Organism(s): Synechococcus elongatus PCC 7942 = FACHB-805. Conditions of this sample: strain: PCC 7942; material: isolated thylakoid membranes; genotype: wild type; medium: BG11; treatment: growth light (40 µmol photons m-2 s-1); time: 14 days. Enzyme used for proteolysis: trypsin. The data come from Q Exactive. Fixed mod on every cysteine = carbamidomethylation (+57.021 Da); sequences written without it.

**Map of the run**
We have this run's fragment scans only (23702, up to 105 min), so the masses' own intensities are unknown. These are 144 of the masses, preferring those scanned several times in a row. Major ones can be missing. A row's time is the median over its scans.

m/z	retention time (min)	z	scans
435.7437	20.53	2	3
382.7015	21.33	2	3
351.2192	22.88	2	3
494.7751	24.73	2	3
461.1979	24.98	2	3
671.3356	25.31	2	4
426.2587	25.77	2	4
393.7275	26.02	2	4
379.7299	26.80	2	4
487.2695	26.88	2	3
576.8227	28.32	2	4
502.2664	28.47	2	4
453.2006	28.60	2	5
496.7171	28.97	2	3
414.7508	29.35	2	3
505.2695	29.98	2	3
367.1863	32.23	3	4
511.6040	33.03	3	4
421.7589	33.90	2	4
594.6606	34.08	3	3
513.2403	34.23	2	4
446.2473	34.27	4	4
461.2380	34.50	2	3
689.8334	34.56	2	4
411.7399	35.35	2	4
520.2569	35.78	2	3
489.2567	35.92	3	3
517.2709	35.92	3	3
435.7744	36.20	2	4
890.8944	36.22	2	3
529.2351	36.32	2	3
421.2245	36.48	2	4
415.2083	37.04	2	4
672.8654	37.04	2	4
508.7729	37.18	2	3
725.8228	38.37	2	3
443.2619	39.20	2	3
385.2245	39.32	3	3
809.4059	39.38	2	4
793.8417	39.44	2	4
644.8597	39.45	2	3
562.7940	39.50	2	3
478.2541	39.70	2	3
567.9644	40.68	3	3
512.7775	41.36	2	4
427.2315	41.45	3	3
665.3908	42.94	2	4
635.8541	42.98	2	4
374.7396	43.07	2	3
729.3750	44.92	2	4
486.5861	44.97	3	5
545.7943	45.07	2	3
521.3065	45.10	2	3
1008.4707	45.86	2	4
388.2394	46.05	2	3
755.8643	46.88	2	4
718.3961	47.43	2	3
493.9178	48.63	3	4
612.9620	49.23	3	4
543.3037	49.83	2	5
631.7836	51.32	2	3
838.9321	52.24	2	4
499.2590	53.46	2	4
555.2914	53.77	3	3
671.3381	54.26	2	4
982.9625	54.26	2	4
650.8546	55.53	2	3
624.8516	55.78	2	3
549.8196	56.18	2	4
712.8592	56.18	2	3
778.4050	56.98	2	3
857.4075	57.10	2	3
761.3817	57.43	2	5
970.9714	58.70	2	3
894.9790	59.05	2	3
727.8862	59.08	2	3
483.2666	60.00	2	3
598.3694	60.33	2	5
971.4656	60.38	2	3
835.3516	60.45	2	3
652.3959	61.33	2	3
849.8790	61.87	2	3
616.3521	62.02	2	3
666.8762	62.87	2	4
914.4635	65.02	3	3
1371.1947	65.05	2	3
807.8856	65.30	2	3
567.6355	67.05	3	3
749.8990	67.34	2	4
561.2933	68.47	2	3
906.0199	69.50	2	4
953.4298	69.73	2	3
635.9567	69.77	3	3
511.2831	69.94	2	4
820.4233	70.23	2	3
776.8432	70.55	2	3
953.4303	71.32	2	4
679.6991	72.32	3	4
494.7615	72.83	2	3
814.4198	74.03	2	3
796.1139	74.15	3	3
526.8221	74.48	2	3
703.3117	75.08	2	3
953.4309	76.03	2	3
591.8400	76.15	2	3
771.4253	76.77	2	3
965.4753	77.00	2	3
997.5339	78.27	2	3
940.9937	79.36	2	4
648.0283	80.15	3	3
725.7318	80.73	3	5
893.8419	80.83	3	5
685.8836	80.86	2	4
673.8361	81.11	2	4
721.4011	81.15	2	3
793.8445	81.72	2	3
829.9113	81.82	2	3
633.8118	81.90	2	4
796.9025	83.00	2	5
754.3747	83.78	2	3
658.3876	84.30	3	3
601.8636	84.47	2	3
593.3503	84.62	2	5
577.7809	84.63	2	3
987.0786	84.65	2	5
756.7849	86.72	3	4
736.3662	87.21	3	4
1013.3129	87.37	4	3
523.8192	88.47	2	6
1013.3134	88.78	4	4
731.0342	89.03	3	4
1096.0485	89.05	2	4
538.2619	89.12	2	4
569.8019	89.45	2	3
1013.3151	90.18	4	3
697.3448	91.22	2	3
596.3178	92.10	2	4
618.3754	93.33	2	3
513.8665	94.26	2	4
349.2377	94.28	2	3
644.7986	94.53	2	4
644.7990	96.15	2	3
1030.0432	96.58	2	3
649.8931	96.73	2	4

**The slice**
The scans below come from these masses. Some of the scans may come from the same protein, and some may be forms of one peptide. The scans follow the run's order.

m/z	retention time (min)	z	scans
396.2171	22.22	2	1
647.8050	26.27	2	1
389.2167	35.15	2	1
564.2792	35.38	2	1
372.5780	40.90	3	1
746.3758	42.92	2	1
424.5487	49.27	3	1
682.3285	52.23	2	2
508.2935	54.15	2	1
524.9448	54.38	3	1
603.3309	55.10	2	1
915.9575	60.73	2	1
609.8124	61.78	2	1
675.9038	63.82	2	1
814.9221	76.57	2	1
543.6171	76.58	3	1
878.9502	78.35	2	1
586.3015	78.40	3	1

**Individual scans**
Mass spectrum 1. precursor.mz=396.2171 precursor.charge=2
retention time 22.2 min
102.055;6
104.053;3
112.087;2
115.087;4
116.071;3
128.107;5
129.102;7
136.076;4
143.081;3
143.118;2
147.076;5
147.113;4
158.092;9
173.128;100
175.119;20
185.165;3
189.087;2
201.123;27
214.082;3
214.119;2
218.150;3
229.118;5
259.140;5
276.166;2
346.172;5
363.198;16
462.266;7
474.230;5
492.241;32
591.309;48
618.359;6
Marked peaks:
175.119,y1
276.166,y2
363.198,y3
492.241,y4
591.309,y5
201.123,b2
158.092,y1-NH3
259.140,y2-NH3
346.172,y3-NH3
474.230,y4-H2O
173.128,a2
189.087,internal-ST
229.118,internal-VE
102.055,E immonium
112.087,R-NH3 immonium
Shortlist:
1. SLVESTR (95%)
Source protein: Phosphoribosylformylglycinamidine cyclo-ligase (purM, Q31PY7)

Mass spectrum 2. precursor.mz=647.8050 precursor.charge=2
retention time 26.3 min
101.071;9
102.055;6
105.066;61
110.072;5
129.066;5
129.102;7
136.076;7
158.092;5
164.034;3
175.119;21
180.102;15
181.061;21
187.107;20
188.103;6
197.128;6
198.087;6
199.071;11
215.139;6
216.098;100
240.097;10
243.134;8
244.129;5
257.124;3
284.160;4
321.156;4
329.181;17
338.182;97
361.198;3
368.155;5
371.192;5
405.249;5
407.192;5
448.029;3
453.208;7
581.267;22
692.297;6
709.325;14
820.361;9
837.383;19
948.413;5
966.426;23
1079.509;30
Marked peaks:
175.119,y1
338.182,y2
453.208,y3
581.267,y5
709.325,y6
837.383,y7
966.426,y8
1079.509,y9
216.098,b2
329.181,b3
158.092,y1-NH3
321.156,y2-NH3
692.297,y6-NH3
820.361,y7-NH3
948.413,y8-H2O
198.087,b2-H2O
199.071,b2-NH3
188.103,a2
129.066,internal-GA
215.139,internal-LE-CO
243.134,internal-LE
257.124,internal-QQ
371.192,internal-QLE
101.071,Q immonium
102.055,E immonium
136.076,Y immonium
Shortlist:
1. SQLEQQGADYR (99%)
Source protein: DUF3038 domain-containing protein (Synpcc7942_2455, Q31KD4)

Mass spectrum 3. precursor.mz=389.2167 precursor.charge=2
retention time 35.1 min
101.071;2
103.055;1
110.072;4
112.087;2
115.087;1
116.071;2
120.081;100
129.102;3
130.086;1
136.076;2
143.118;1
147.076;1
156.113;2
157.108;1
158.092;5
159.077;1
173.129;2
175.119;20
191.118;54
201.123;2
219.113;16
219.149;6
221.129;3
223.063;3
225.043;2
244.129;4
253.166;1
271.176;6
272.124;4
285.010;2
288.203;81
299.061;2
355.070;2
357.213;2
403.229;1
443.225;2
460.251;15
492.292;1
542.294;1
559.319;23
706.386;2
Marked peaks:
175.119,y1
288.203,y2
403.229,y3
460.251,y4
559.319,y5
706.386,y6
219.113,b2
157.108,y1-H2O
158.092,y1-NH3
271.176,y2-NH3
443.225,y4-NH3
542.294,y5-NH3
191.118,a2
272.124,internal-VGD
112.087,R-NH3 immonium
120.081,F immonium
Shortlist:
1. AFVGDIR (99%)
Source protein: Phosphoribosylformylglycinamidine cyclo-ligase (purM, Q31PY7)

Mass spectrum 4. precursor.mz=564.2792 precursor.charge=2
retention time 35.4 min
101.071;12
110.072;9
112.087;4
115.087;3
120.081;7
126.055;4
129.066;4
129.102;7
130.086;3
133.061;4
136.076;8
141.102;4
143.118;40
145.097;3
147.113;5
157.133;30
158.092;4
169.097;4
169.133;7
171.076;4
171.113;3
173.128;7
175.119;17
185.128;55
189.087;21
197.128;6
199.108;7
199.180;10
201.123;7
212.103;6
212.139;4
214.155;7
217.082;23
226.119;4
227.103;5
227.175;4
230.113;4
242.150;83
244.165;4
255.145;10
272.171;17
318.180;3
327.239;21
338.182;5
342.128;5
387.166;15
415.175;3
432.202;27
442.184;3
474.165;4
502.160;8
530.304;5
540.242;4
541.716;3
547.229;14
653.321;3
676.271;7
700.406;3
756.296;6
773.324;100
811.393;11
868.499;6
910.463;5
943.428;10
Marked peaks:
175.119,y1
272.171,y2
432.202,y3
547.229,y4
676.271,y5
773.324,y6
387.166,y6(2+)
943.428,y8
185.128,b2
242.150,b3
158.092,y1-NH3
255.145,y2-NH3
415.175,y3-NH3
756.296,y6-NH3
157.133,a2
214.155,a3
101.071,internal-AG-CO
129.066,internal-AG
143.118,internal-GI-CO
171.113,internal-GI
199.108,internal-PE-CO
227.103,internal-PE
342.128,internal-PED
502.160,internal-PEDC
112.087,R-NH3 immonium
Shortlist:
1. LAGIPEDCPR (99%)
Source protein: DUF3038 domain-containing protein (Synpcc7942_2455, Q31KD4)

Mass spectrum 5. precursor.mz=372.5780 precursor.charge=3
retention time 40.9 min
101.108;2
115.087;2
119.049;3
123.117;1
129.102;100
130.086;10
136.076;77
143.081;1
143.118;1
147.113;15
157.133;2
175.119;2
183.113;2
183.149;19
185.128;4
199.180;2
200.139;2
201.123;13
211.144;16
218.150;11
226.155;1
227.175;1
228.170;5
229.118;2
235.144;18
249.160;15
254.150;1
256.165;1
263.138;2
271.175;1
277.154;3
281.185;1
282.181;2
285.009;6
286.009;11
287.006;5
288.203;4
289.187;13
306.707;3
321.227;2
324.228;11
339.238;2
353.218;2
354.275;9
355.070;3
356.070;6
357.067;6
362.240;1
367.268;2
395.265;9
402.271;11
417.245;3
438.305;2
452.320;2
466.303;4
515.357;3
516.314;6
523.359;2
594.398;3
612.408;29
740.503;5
Marked peaks:
147.113,y1
218.150,y2
289.187,y3
402.271,y4
515.357,y5
612.408,y6
306.707,y6(2+)
740.503,y7
277.154,b2
129.102,y1-H2O
130.086,y1-NH3
200.139,y2-H2O
201.123,y2-NH3
271.175,y3-H2O
362.240,y7-NH3(2+)
249.160,a2
115.087,internal-AA-CO
143.081,internal-AA
157.133,internal-LA-CO
183.149,internal-PI-CO
185.128,internal-LA
199.180,internal-IL-CO
211.144,internal-PI
226.155,internal-KP
227.175,internal-IL
228.170,internal-VK
235.144,internal-YV-CO
256.165,internal-LAA
263.138,internal-YV
324.228,internal-PIL
339.238,internal-KPI
395.265,internal-PILA
438.305,internal-VKPI
452.320,internal-KPIL
466.303,internal-PILAA
101.108,K immonium
136.076,Y immonium
Shortlist:
1. LYVKPILAAK (99%)
Source protein: Phosphoribosylformylglycinamidine cyclo-ligase (purM, Q31PY7)

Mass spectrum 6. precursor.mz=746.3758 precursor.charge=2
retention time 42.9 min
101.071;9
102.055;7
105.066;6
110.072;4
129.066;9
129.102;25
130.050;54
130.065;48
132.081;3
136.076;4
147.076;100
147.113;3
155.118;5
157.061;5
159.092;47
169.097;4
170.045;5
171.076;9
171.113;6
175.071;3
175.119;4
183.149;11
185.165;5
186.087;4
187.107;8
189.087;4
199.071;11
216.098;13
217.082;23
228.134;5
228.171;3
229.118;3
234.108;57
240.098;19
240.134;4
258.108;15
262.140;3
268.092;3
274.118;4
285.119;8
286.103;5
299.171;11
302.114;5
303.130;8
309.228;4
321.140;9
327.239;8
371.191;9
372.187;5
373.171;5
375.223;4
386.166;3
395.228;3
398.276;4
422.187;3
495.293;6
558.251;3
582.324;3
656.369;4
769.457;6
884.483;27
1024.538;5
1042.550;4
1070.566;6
Marked peaks:
147.076,y1
234.108,y2
321.140,y3
422.187,y4
228.171,b2
327.239,b3
398.276,b4
656.369,b7
769.457,b8
884.483,b9
1070.566,b10
129.066,y1-H2O
130.050,y1-NH3
216.098,y2-H2O
217.082,y2-NH3
303.130,y3-H2O
309.228,b3-H2O
495.293,b5-NH3
582.324,b6-NH3
157.061,internal-SS-H2O
171.076,internal-TS-H2O
171.113,internal-VA
175.071,internal-SS
186.087,internal-AN
189.087,internal-TS
229.118,internal-LD
274.118,internal-DW-CO
302.114,internal-DW
372.187,internal-VANS
373.171,internal-SGLD
101.071,Q immonium
159.092,W immonium
Shortlist:
1. KVVANSGLDWTSSQ (99%)
Source protein: Phosphoribosylformylglycinamidine cyclo-ligase (purM, Q31PY7)

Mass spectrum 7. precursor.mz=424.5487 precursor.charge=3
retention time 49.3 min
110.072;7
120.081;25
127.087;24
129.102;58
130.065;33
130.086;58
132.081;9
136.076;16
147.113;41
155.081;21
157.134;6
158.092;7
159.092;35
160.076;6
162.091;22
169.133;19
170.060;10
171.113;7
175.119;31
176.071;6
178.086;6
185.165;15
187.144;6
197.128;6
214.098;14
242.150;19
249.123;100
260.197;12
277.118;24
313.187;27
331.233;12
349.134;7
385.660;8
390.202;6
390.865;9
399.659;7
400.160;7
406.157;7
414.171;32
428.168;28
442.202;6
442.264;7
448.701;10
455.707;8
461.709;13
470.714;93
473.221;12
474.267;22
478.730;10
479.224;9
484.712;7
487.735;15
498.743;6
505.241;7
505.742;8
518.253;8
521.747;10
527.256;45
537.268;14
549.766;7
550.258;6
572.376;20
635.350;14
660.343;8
Marked peaks: -
Shortlist: unassigned

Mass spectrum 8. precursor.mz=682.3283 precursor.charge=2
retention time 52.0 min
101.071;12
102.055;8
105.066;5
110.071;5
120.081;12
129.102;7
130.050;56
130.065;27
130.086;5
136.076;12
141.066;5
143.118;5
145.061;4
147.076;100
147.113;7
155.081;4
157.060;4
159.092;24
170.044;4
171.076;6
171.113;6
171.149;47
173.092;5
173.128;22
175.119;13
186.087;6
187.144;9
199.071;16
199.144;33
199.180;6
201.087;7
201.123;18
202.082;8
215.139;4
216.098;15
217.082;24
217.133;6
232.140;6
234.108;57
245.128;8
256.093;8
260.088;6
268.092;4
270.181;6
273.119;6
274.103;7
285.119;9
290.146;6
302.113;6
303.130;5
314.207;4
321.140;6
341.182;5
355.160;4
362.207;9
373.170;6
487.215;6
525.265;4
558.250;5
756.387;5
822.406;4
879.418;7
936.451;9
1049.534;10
Against scan 6, this peptide measures about 128.10 Da lighter. Recurring here: that scan's y1, y2 and y3. Moved by the same mass: that scan's b3 to 199.144 (b2 here), b4 to 270.181 (b3 here), b9 to 756.387 (b8 here).
Marked peaks:
147.076,y1
234.108,y2
321.140,y3
199.144,b2
270.181,b3
756.387,b8
130.050,y1-NH3
216.098,y2-H2O
217.082,y2-NH3
303.130,y3-H2O
171.149,a2
143.118,internal-VA-CO
145.061,internal-SG
171.113,internal-VA
186.087,internal-AN
202.082,internal-NS
273.119,internal-ANS
302.113,internal-DW
373.170,internal-SGLD
101.071,Q immonium
159.092,W immonium
Shortlist:
1. VVANSGLDWTSSQ (99%)
Source protein: Phosphoribosylformylglycinamidine cyclo-ligase (purM, Q31PY7)

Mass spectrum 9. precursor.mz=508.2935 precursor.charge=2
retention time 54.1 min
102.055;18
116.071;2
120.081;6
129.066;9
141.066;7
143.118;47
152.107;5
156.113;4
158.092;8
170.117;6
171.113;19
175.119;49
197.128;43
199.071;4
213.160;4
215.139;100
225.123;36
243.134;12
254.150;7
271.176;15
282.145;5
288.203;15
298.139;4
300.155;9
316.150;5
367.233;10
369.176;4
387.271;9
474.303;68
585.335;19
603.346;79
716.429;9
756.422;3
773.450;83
Marked peaks:
175.119,y1
288.203,y2
387.271,y3
474.303,y4
603.346,y5
716.429,y6
773.450,y7
243.134,b2
300.155,b3
158.092,y1-NH3
271.176,y2-NH3
585.335,y5-H2O
756.422,y7-NH3
225.123,b2-H2O
282.145,b3-H2O
102.055,a1
215.139,a2
143.118,internal-LG-CO
171.113,internal-LG
213.160,internal-VL
298.139,internal-ESV-H2O
316.150,internal-ESV
Shortlist:
1. ELGLESVLR (99%)
Source protein: DUF3038 domain-containing protein (Synpcc7942_2455, Q31KD4)

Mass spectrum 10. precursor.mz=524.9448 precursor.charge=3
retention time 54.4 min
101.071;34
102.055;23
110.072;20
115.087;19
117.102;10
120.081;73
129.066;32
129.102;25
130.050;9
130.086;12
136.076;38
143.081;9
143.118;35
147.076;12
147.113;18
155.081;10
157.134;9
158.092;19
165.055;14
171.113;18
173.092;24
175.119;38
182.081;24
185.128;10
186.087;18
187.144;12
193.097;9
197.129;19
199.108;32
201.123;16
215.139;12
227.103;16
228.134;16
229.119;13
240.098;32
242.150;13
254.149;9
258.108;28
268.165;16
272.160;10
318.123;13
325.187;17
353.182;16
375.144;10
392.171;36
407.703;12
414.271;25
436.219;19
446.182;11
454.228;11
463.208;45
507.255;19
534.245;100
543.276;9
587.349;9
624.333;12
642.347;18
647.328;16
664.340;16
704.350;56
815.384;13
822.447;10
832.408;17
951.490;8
Marked peaks:
175.119,y1
392.171,y3
463.208,y4
534.245,y5
647.328,y6
704.350,y7
832.408,y8
258.108,b2
543.276,b5
642.347,b6
158.092,y1-NH3
318.123,y2-NH3
375.144,y3-NH3
446.182,y4-NH3
815.384,y8-NH3
240.098,b2-H2O
353.182,b3-H2O
454.228,b4-H2O
624.333,b6-H2O
102.055,a1
115.087,internal-AA-CO
129.066,internal-AG
143.081,internal-AA
143.118,internal-AV-CO
155.081,internal-TA-H2O
157.134,internal-IA-CO
171.113,internal-AV
173.092,internal-TA
185.128,internal-IA
186.087,internal-QG
187.144,internal-LT-CO
197.129,internal-LT-H2O
215.139,internal-LT
228.134,internal-VQ
242.150,internal-QL
254.149,internal-TAV-H2O
272.160,internal-TAV
101.071,Q immonium
Shortlist:
1. EQLTAVVQGIAAGCR (99%)
Source protein: Phosphoribosylformylglycinamidine cyclo-ligase (purM, Q31PY7)

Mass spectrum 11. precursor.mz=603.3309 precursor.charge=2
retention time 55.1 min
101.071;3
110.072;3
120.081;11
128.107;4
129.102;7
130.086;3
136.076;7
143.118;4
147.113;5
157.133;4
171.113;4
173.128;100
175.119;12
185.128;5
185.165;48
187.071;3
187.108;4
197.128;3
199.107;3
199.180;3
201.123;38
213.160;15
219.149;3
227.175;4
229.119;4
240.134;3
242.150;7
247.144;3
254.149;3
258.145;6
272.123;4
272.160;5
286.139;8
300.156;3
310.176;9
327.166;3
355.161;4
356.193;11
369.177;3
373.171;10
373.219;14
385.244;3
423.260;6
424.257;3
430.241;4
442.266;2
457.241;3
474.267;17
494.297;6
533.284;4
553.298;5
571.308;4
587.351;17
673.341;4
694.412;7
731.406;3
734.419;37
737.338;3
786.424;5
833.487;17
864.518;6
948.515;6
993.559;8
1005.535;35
Marked peaks:
175.119,y1
373.219,y3
474.267,y4
587.351,y5
734.419,y6
833.487,y7
948.515,y8
1005.535,y9
201.123,b2
258.145,b3
373.171,b4
356.193,y3-NH3
457.241,y4-NH3
240.134,b3-H2O
355.161,b4-H2O
173.128,a2
143.118,internal-LG-CO
171.113,internal-LG
199.107,internal-TP
219.149,internal-VF-CO
247.144,internal-VF
272.123,internal-GDV
286.139,internal-LGD
300.156,internal-TPT
120.081,F immonium
Shortlist:
1. SLGDVFLTPTR (99%)
Source protein: Phosphoribosylformylglycinamidine cyclo-ligase (purM, Q31PY7)

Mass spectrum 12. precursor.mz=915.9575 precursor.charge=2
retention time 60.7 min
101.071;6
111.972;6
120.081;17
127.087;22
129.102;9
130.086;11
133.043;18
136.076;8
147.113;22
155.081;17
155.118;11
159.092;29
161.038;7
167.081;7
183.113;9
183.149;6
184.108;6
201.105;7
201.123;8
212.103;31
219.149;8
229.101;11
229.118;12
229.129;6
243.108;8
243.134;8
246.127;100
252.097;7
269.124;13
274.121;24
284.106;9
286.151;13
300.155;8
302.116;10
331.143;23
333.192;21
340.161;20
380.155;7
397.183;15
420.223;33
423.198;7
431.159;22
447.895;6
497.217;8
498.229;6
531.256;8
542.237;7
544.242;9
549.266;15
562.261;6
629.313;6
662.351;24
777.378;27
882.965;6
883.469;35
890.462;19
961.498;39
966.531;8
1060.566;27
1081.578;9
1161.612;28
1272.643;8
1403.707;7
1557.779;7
Marked peaks:
147.113,y1
333.192,y2
420.223,y3
549.266,y4
662.351,y5
777.378,y6
890.462,y7
961.498,y8
1060.566,y9
1161.612,y10
1403.707,y12
1557.779,y14
274.121,b2
331.143,b3
542.237,b5
129.102,y1-H2O
130.086,y1-NH3
531.256,y4-H2O
1272.643,y11-NH3
133.043,a1
246.127,a2
127.087,internal-GP-CO
155.081,internal-GP
183.113,internal-TV-H2O
184.108,internal-PN-CO
201.123,internal-TV
212.103,internal-PN
229.118,internal-ID
243.108,internal-NQ
243.134,internal-LE
269.124,internal-GPN
300.155,internal-AID
340.161,internal-PNQ
397.183,internal-GPNQ
101.071,Q immonium
159.092,W immonium
Shortlist:
1. CLGPNQTVAIDLESWK (99%)
Source protein: Phosphoribosylformylglycinamidine cyclo-ligase (purM, Q31PY7)

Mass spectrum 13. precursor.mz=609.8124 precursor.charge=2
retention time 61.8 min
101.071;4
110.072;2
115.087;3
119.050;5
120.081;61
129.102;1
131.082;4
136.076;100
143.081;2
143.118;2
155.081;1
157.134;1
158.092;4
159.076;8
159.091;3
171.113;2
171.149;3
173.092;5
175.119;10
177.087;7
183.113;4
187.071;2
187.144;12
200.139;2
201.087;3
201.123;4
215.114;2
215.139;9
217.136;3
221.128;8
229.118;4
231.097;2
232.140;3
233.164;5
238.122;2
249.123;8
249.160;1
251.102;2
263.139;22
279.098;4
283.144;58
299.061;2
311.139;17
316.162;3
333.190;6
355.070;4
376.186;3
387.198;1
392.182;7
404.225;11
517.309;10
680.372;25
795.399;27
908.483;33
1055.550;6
Marked peaks:
175.119,y1
232.140,y2
333.190,y3
404.225,y4
517.309,y5
680.372,y6
795.399,y7
908.483,y8
1055.550,y9
311.139,b2
158.092,y1-NH3
215.114,y2-NH3
316.162,y3-NH3
387.198,y4-NH3
283.144,a2
131.082,internal-TG-CO
155.081,internal-AT-H2O
159.076,internal-TG
173.092,internal-AT
201.123,internal-LD-CO
229.118,internal-LD
251.102,internal-DY-CO
279.098,internal-DY
376.186,internal-FLD
392.182,internal-LDY
120.081,F immonium
136.076,Y immonium
Shortlist:
1. YFLDYLATGR (99%)
Source protein: Phosphoribosylformylglycinamidine cyclo-ligase (purM, Q31PY7)

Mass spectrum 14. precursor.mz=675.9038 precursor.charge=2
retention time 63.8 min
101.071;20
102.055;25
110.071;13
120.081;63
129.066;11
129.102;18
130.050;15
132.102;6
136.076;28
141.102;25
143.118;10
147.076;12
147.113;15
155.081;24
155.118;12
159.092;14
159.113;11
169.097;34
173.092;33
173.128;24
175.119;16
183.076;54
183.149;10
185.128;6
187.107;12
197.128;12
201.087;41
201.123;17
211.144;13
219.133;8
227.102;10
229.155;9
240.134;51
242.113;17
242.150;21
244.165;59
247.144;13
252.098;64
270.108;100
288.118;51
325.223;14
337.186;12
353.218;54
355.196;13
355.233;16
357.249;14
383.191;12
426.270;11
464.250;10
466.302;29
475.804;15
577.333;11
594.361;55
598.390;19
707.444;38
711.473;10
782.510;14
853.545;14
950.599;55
Marked peaks:
147.113,y1
244.165,y2
357.249,y3
598.390,y5
711.473,y6
782.510,y7
853.545,y8
950.599,y9
475.804,y9(2+)
201.087,b2
288.118,b3
129.102,y1-H2O
183.076,b2-H2O
270.108,b3-H2O
383.191,b4-H2O
102.055,a1
173.092,a2
240.134,internal-PAA
353.218,internal-LPAA
355.233,internal-LLQ
426.270,internal-ALLQ
466.302,internal-PAALL
594.361,internal-PAALLQ
101.071,Q immonium
Shortlist:
1. EASLPAALLQLPK (99%)
Source protein: DUF3038 domain-containing protein (Synpcc7942_2455, Q31KD4)

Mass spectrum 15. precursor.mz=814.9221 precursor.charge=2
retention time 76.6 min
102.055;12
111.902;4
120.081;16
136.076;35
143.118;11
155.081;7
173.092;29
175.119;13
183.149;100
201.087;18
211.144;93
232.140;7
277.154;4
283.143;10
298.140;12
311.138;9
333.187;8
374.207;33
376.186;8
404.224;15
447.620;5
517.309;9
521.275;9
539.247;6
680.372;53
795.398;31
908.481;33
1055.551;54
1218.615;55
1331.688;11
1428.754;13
Against scan 13, the neutral mass is about 410.22 Da heavier. Shared peaks include that scan's y2, y3, y4, y5, y6, y7, y8 and y9.
Marked peaks:
175.119,y1
232.140,y2
333.187,y3
404.224,y4
517.309,y5
680.372,y6
795.398,y7
908.481,y8
1055.551,y9
1218.615,y10
1331.688,y11
1428.754,y12
201.087,b2
298.140,b3
173.092,a2
183.149,internal-PL-CO
211.144,internal-PL
277.154,internal-LY
283.143,internal-YF-CO
311.138,internal-YF
374.207,internal-PLY
376.186,internal-FLD
521.275,internal-PLYF
539.247,internal-YFLD
102.055,E immonium
120.081,F immonium
136.076,Y immonium
Shortlist:
1. AEPLYFLDYLATGR (99%)
Source protein: Phosphoribosylformylglycinamidine cyclo-ligase (purM, Q31PY7)

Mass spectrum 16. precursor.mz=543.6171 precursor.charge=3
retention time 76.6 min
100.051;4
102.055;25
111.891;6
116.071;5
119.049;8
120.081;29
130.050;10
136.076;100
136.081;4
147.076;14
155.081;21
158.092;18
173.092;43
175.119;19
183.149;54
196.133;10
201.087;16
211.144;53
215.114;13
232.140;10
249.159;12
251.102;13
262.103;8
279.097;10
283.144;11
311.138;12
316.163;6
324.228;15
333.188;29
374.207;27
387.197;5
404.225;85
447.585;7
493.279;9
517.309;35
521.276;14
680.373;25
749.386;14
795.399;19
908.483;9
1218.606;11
Same neutral mass as scan 15, at another charge and at about the same time. The peaks in common include scan 15's y2, y3, y4, y5, y6, y7, y8 and y10.
Marked peaks:
175.119,y1
232.140,y2
333.188,y3
404.225,y4
517.309,y5
680.373,y6
795.399,y7
908.483,y8
1218.606,y10
201.087,b2
158.092,y1-NH3
215.114,y2-NH3
316.163,y3-NH3
387.197,y4-NH3
173.092,a2
183.149,internal-PL-CO
211.144,internal-PL
251.102,internal-DY-CO
279.097,internal-DY
283.144,internal-YF-CO
311.138,internal-YF
374.207,internal-PLY
521.276,internal-PLYF
749.386,internal-PLYFLD
102.055,E immonium
120.081,F immonium
136.076,Y immonium
Shortlist:
1. AEPLYFLDYLATGR (99%)
Source protein: Phosphoribosylformylglycinamidine cyclo-ligase (purM, Q31PY7)

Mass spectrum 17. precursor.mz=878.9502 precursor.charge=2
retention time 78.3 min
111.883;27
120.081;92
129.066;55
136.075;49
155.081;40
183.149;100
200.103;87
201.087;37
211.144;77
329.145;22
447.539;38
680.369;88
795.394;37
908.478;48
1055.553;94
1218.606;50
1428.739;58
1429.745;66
Relative to scan 15, this peptide measures about 128.06 Da heavier. Shared peaks include scan 15's y6, y7, y8, y9, y10 and y12. Shifted by that mass: that scan's b2 to 329.145 (b4 here).
Marked peaks:
680.369,y6
795.394,y7
908.478,y8
1055.553,y9
1218.606,y10
1428.739,y12
129.066,b2
200.103,b3
329.145,b4
183.149,internal-PL-CO
201.087,internal-AE
211.144,internal-PL
120.081,F immonium
136.075,Y immonium
1429.745,y12 13C
Shortlist:
1. AGAEPLYFLDYLATGR (99%)
Source protein: Phosphoribosylformylglycinamidine cyclo-ligase (purM, Q31PY7)

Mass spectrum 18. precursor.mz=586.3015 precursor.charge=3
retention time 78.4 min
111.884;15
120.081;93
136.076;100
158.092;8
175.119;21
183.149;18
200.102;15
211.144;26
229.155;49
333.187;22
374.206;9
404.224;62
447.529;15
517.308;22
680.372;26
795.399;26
Same neutral mass as scan 17, in a different charge state and at about the same time. Shared peaks include that scan's b3, y6 and y7.
Marked peaks:
175.119,y1
333.187,y3
404.224,y4
517.308,y5
680.372,y6
795.399,y7
200.102,b3
158.092,y1-NH3
183.149,internal-PL-CO
211.144,internal-PL
374.206,internal-PLY
120.081,F immonium
136.076,Y immonium
Shortlist:
1. AGAEPLYFLDYLATGR (90%)
Source protein: Phosphoribosylformylglycinamidine cyclo-ligase (purM, Q31PY7)

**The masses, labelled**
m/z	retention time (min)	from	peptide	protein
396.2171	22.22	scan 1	SLVESTR	purM
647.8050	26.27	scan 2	SQLEQQGADYR	DUF3038 domain-containing protein (Q31KD4)
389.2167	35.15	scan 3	AFVGDIR	purM
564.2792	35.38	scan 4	LAGIPEDCPR	DUF3038 domain-containing protein (Q31KD4)
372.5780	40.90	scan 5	LYVKPILAAK	purM
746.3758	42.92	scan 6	KVVANSGLDWTSSQ	purM
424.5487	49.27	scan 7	unknown	-
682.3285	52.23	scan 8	VVANSGLDWTSSQ	purM
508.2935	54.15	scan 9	ELGLESVLR	DUF3038 domain-containing protein (Q31KD4)
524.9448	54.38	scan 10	EQLTAVVQGIAAGCR	purM
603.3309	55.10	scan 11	SLGDVFLTPTR	purM
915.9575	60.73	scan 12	CLGPNQTVAIDLESWK	purM
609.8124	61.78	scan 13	YFLDYLATGR	purM
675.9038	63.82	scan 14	EASLPAALLQLPK	DUF3038 domain-containing protein (Q31KD4)
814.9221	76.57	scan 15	AEPLYFLDYLATGR	purM
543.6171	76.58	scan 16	AEPLYFLDYLATGR	purM
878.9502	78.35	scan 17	AGAEPLYFLDYLATGR	purM
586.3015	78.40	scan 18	AGAEPLYFLDYLATGR	purM

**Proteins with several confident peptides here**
- Scans 1, 3, 5, 6, 8, 10, 11, 12, 13, 15, 16, 17 and 18: 11 peptides of Phosphoribosylformylglycinamidine cyclo-ligase (purM, Q31PY7). These scans cover residues 15-28, 92-107, 111-125, 193-206, 213-233 and 257-272 of its 341 residues.
- Scans 2, 4, 9 and 14: 4 peptides of DUF3038 domain-containing protein (Synpcc7942_2455, Q31KD4). These scans cover residues 18-40, 70-78 and 132-142 of its 210 residues.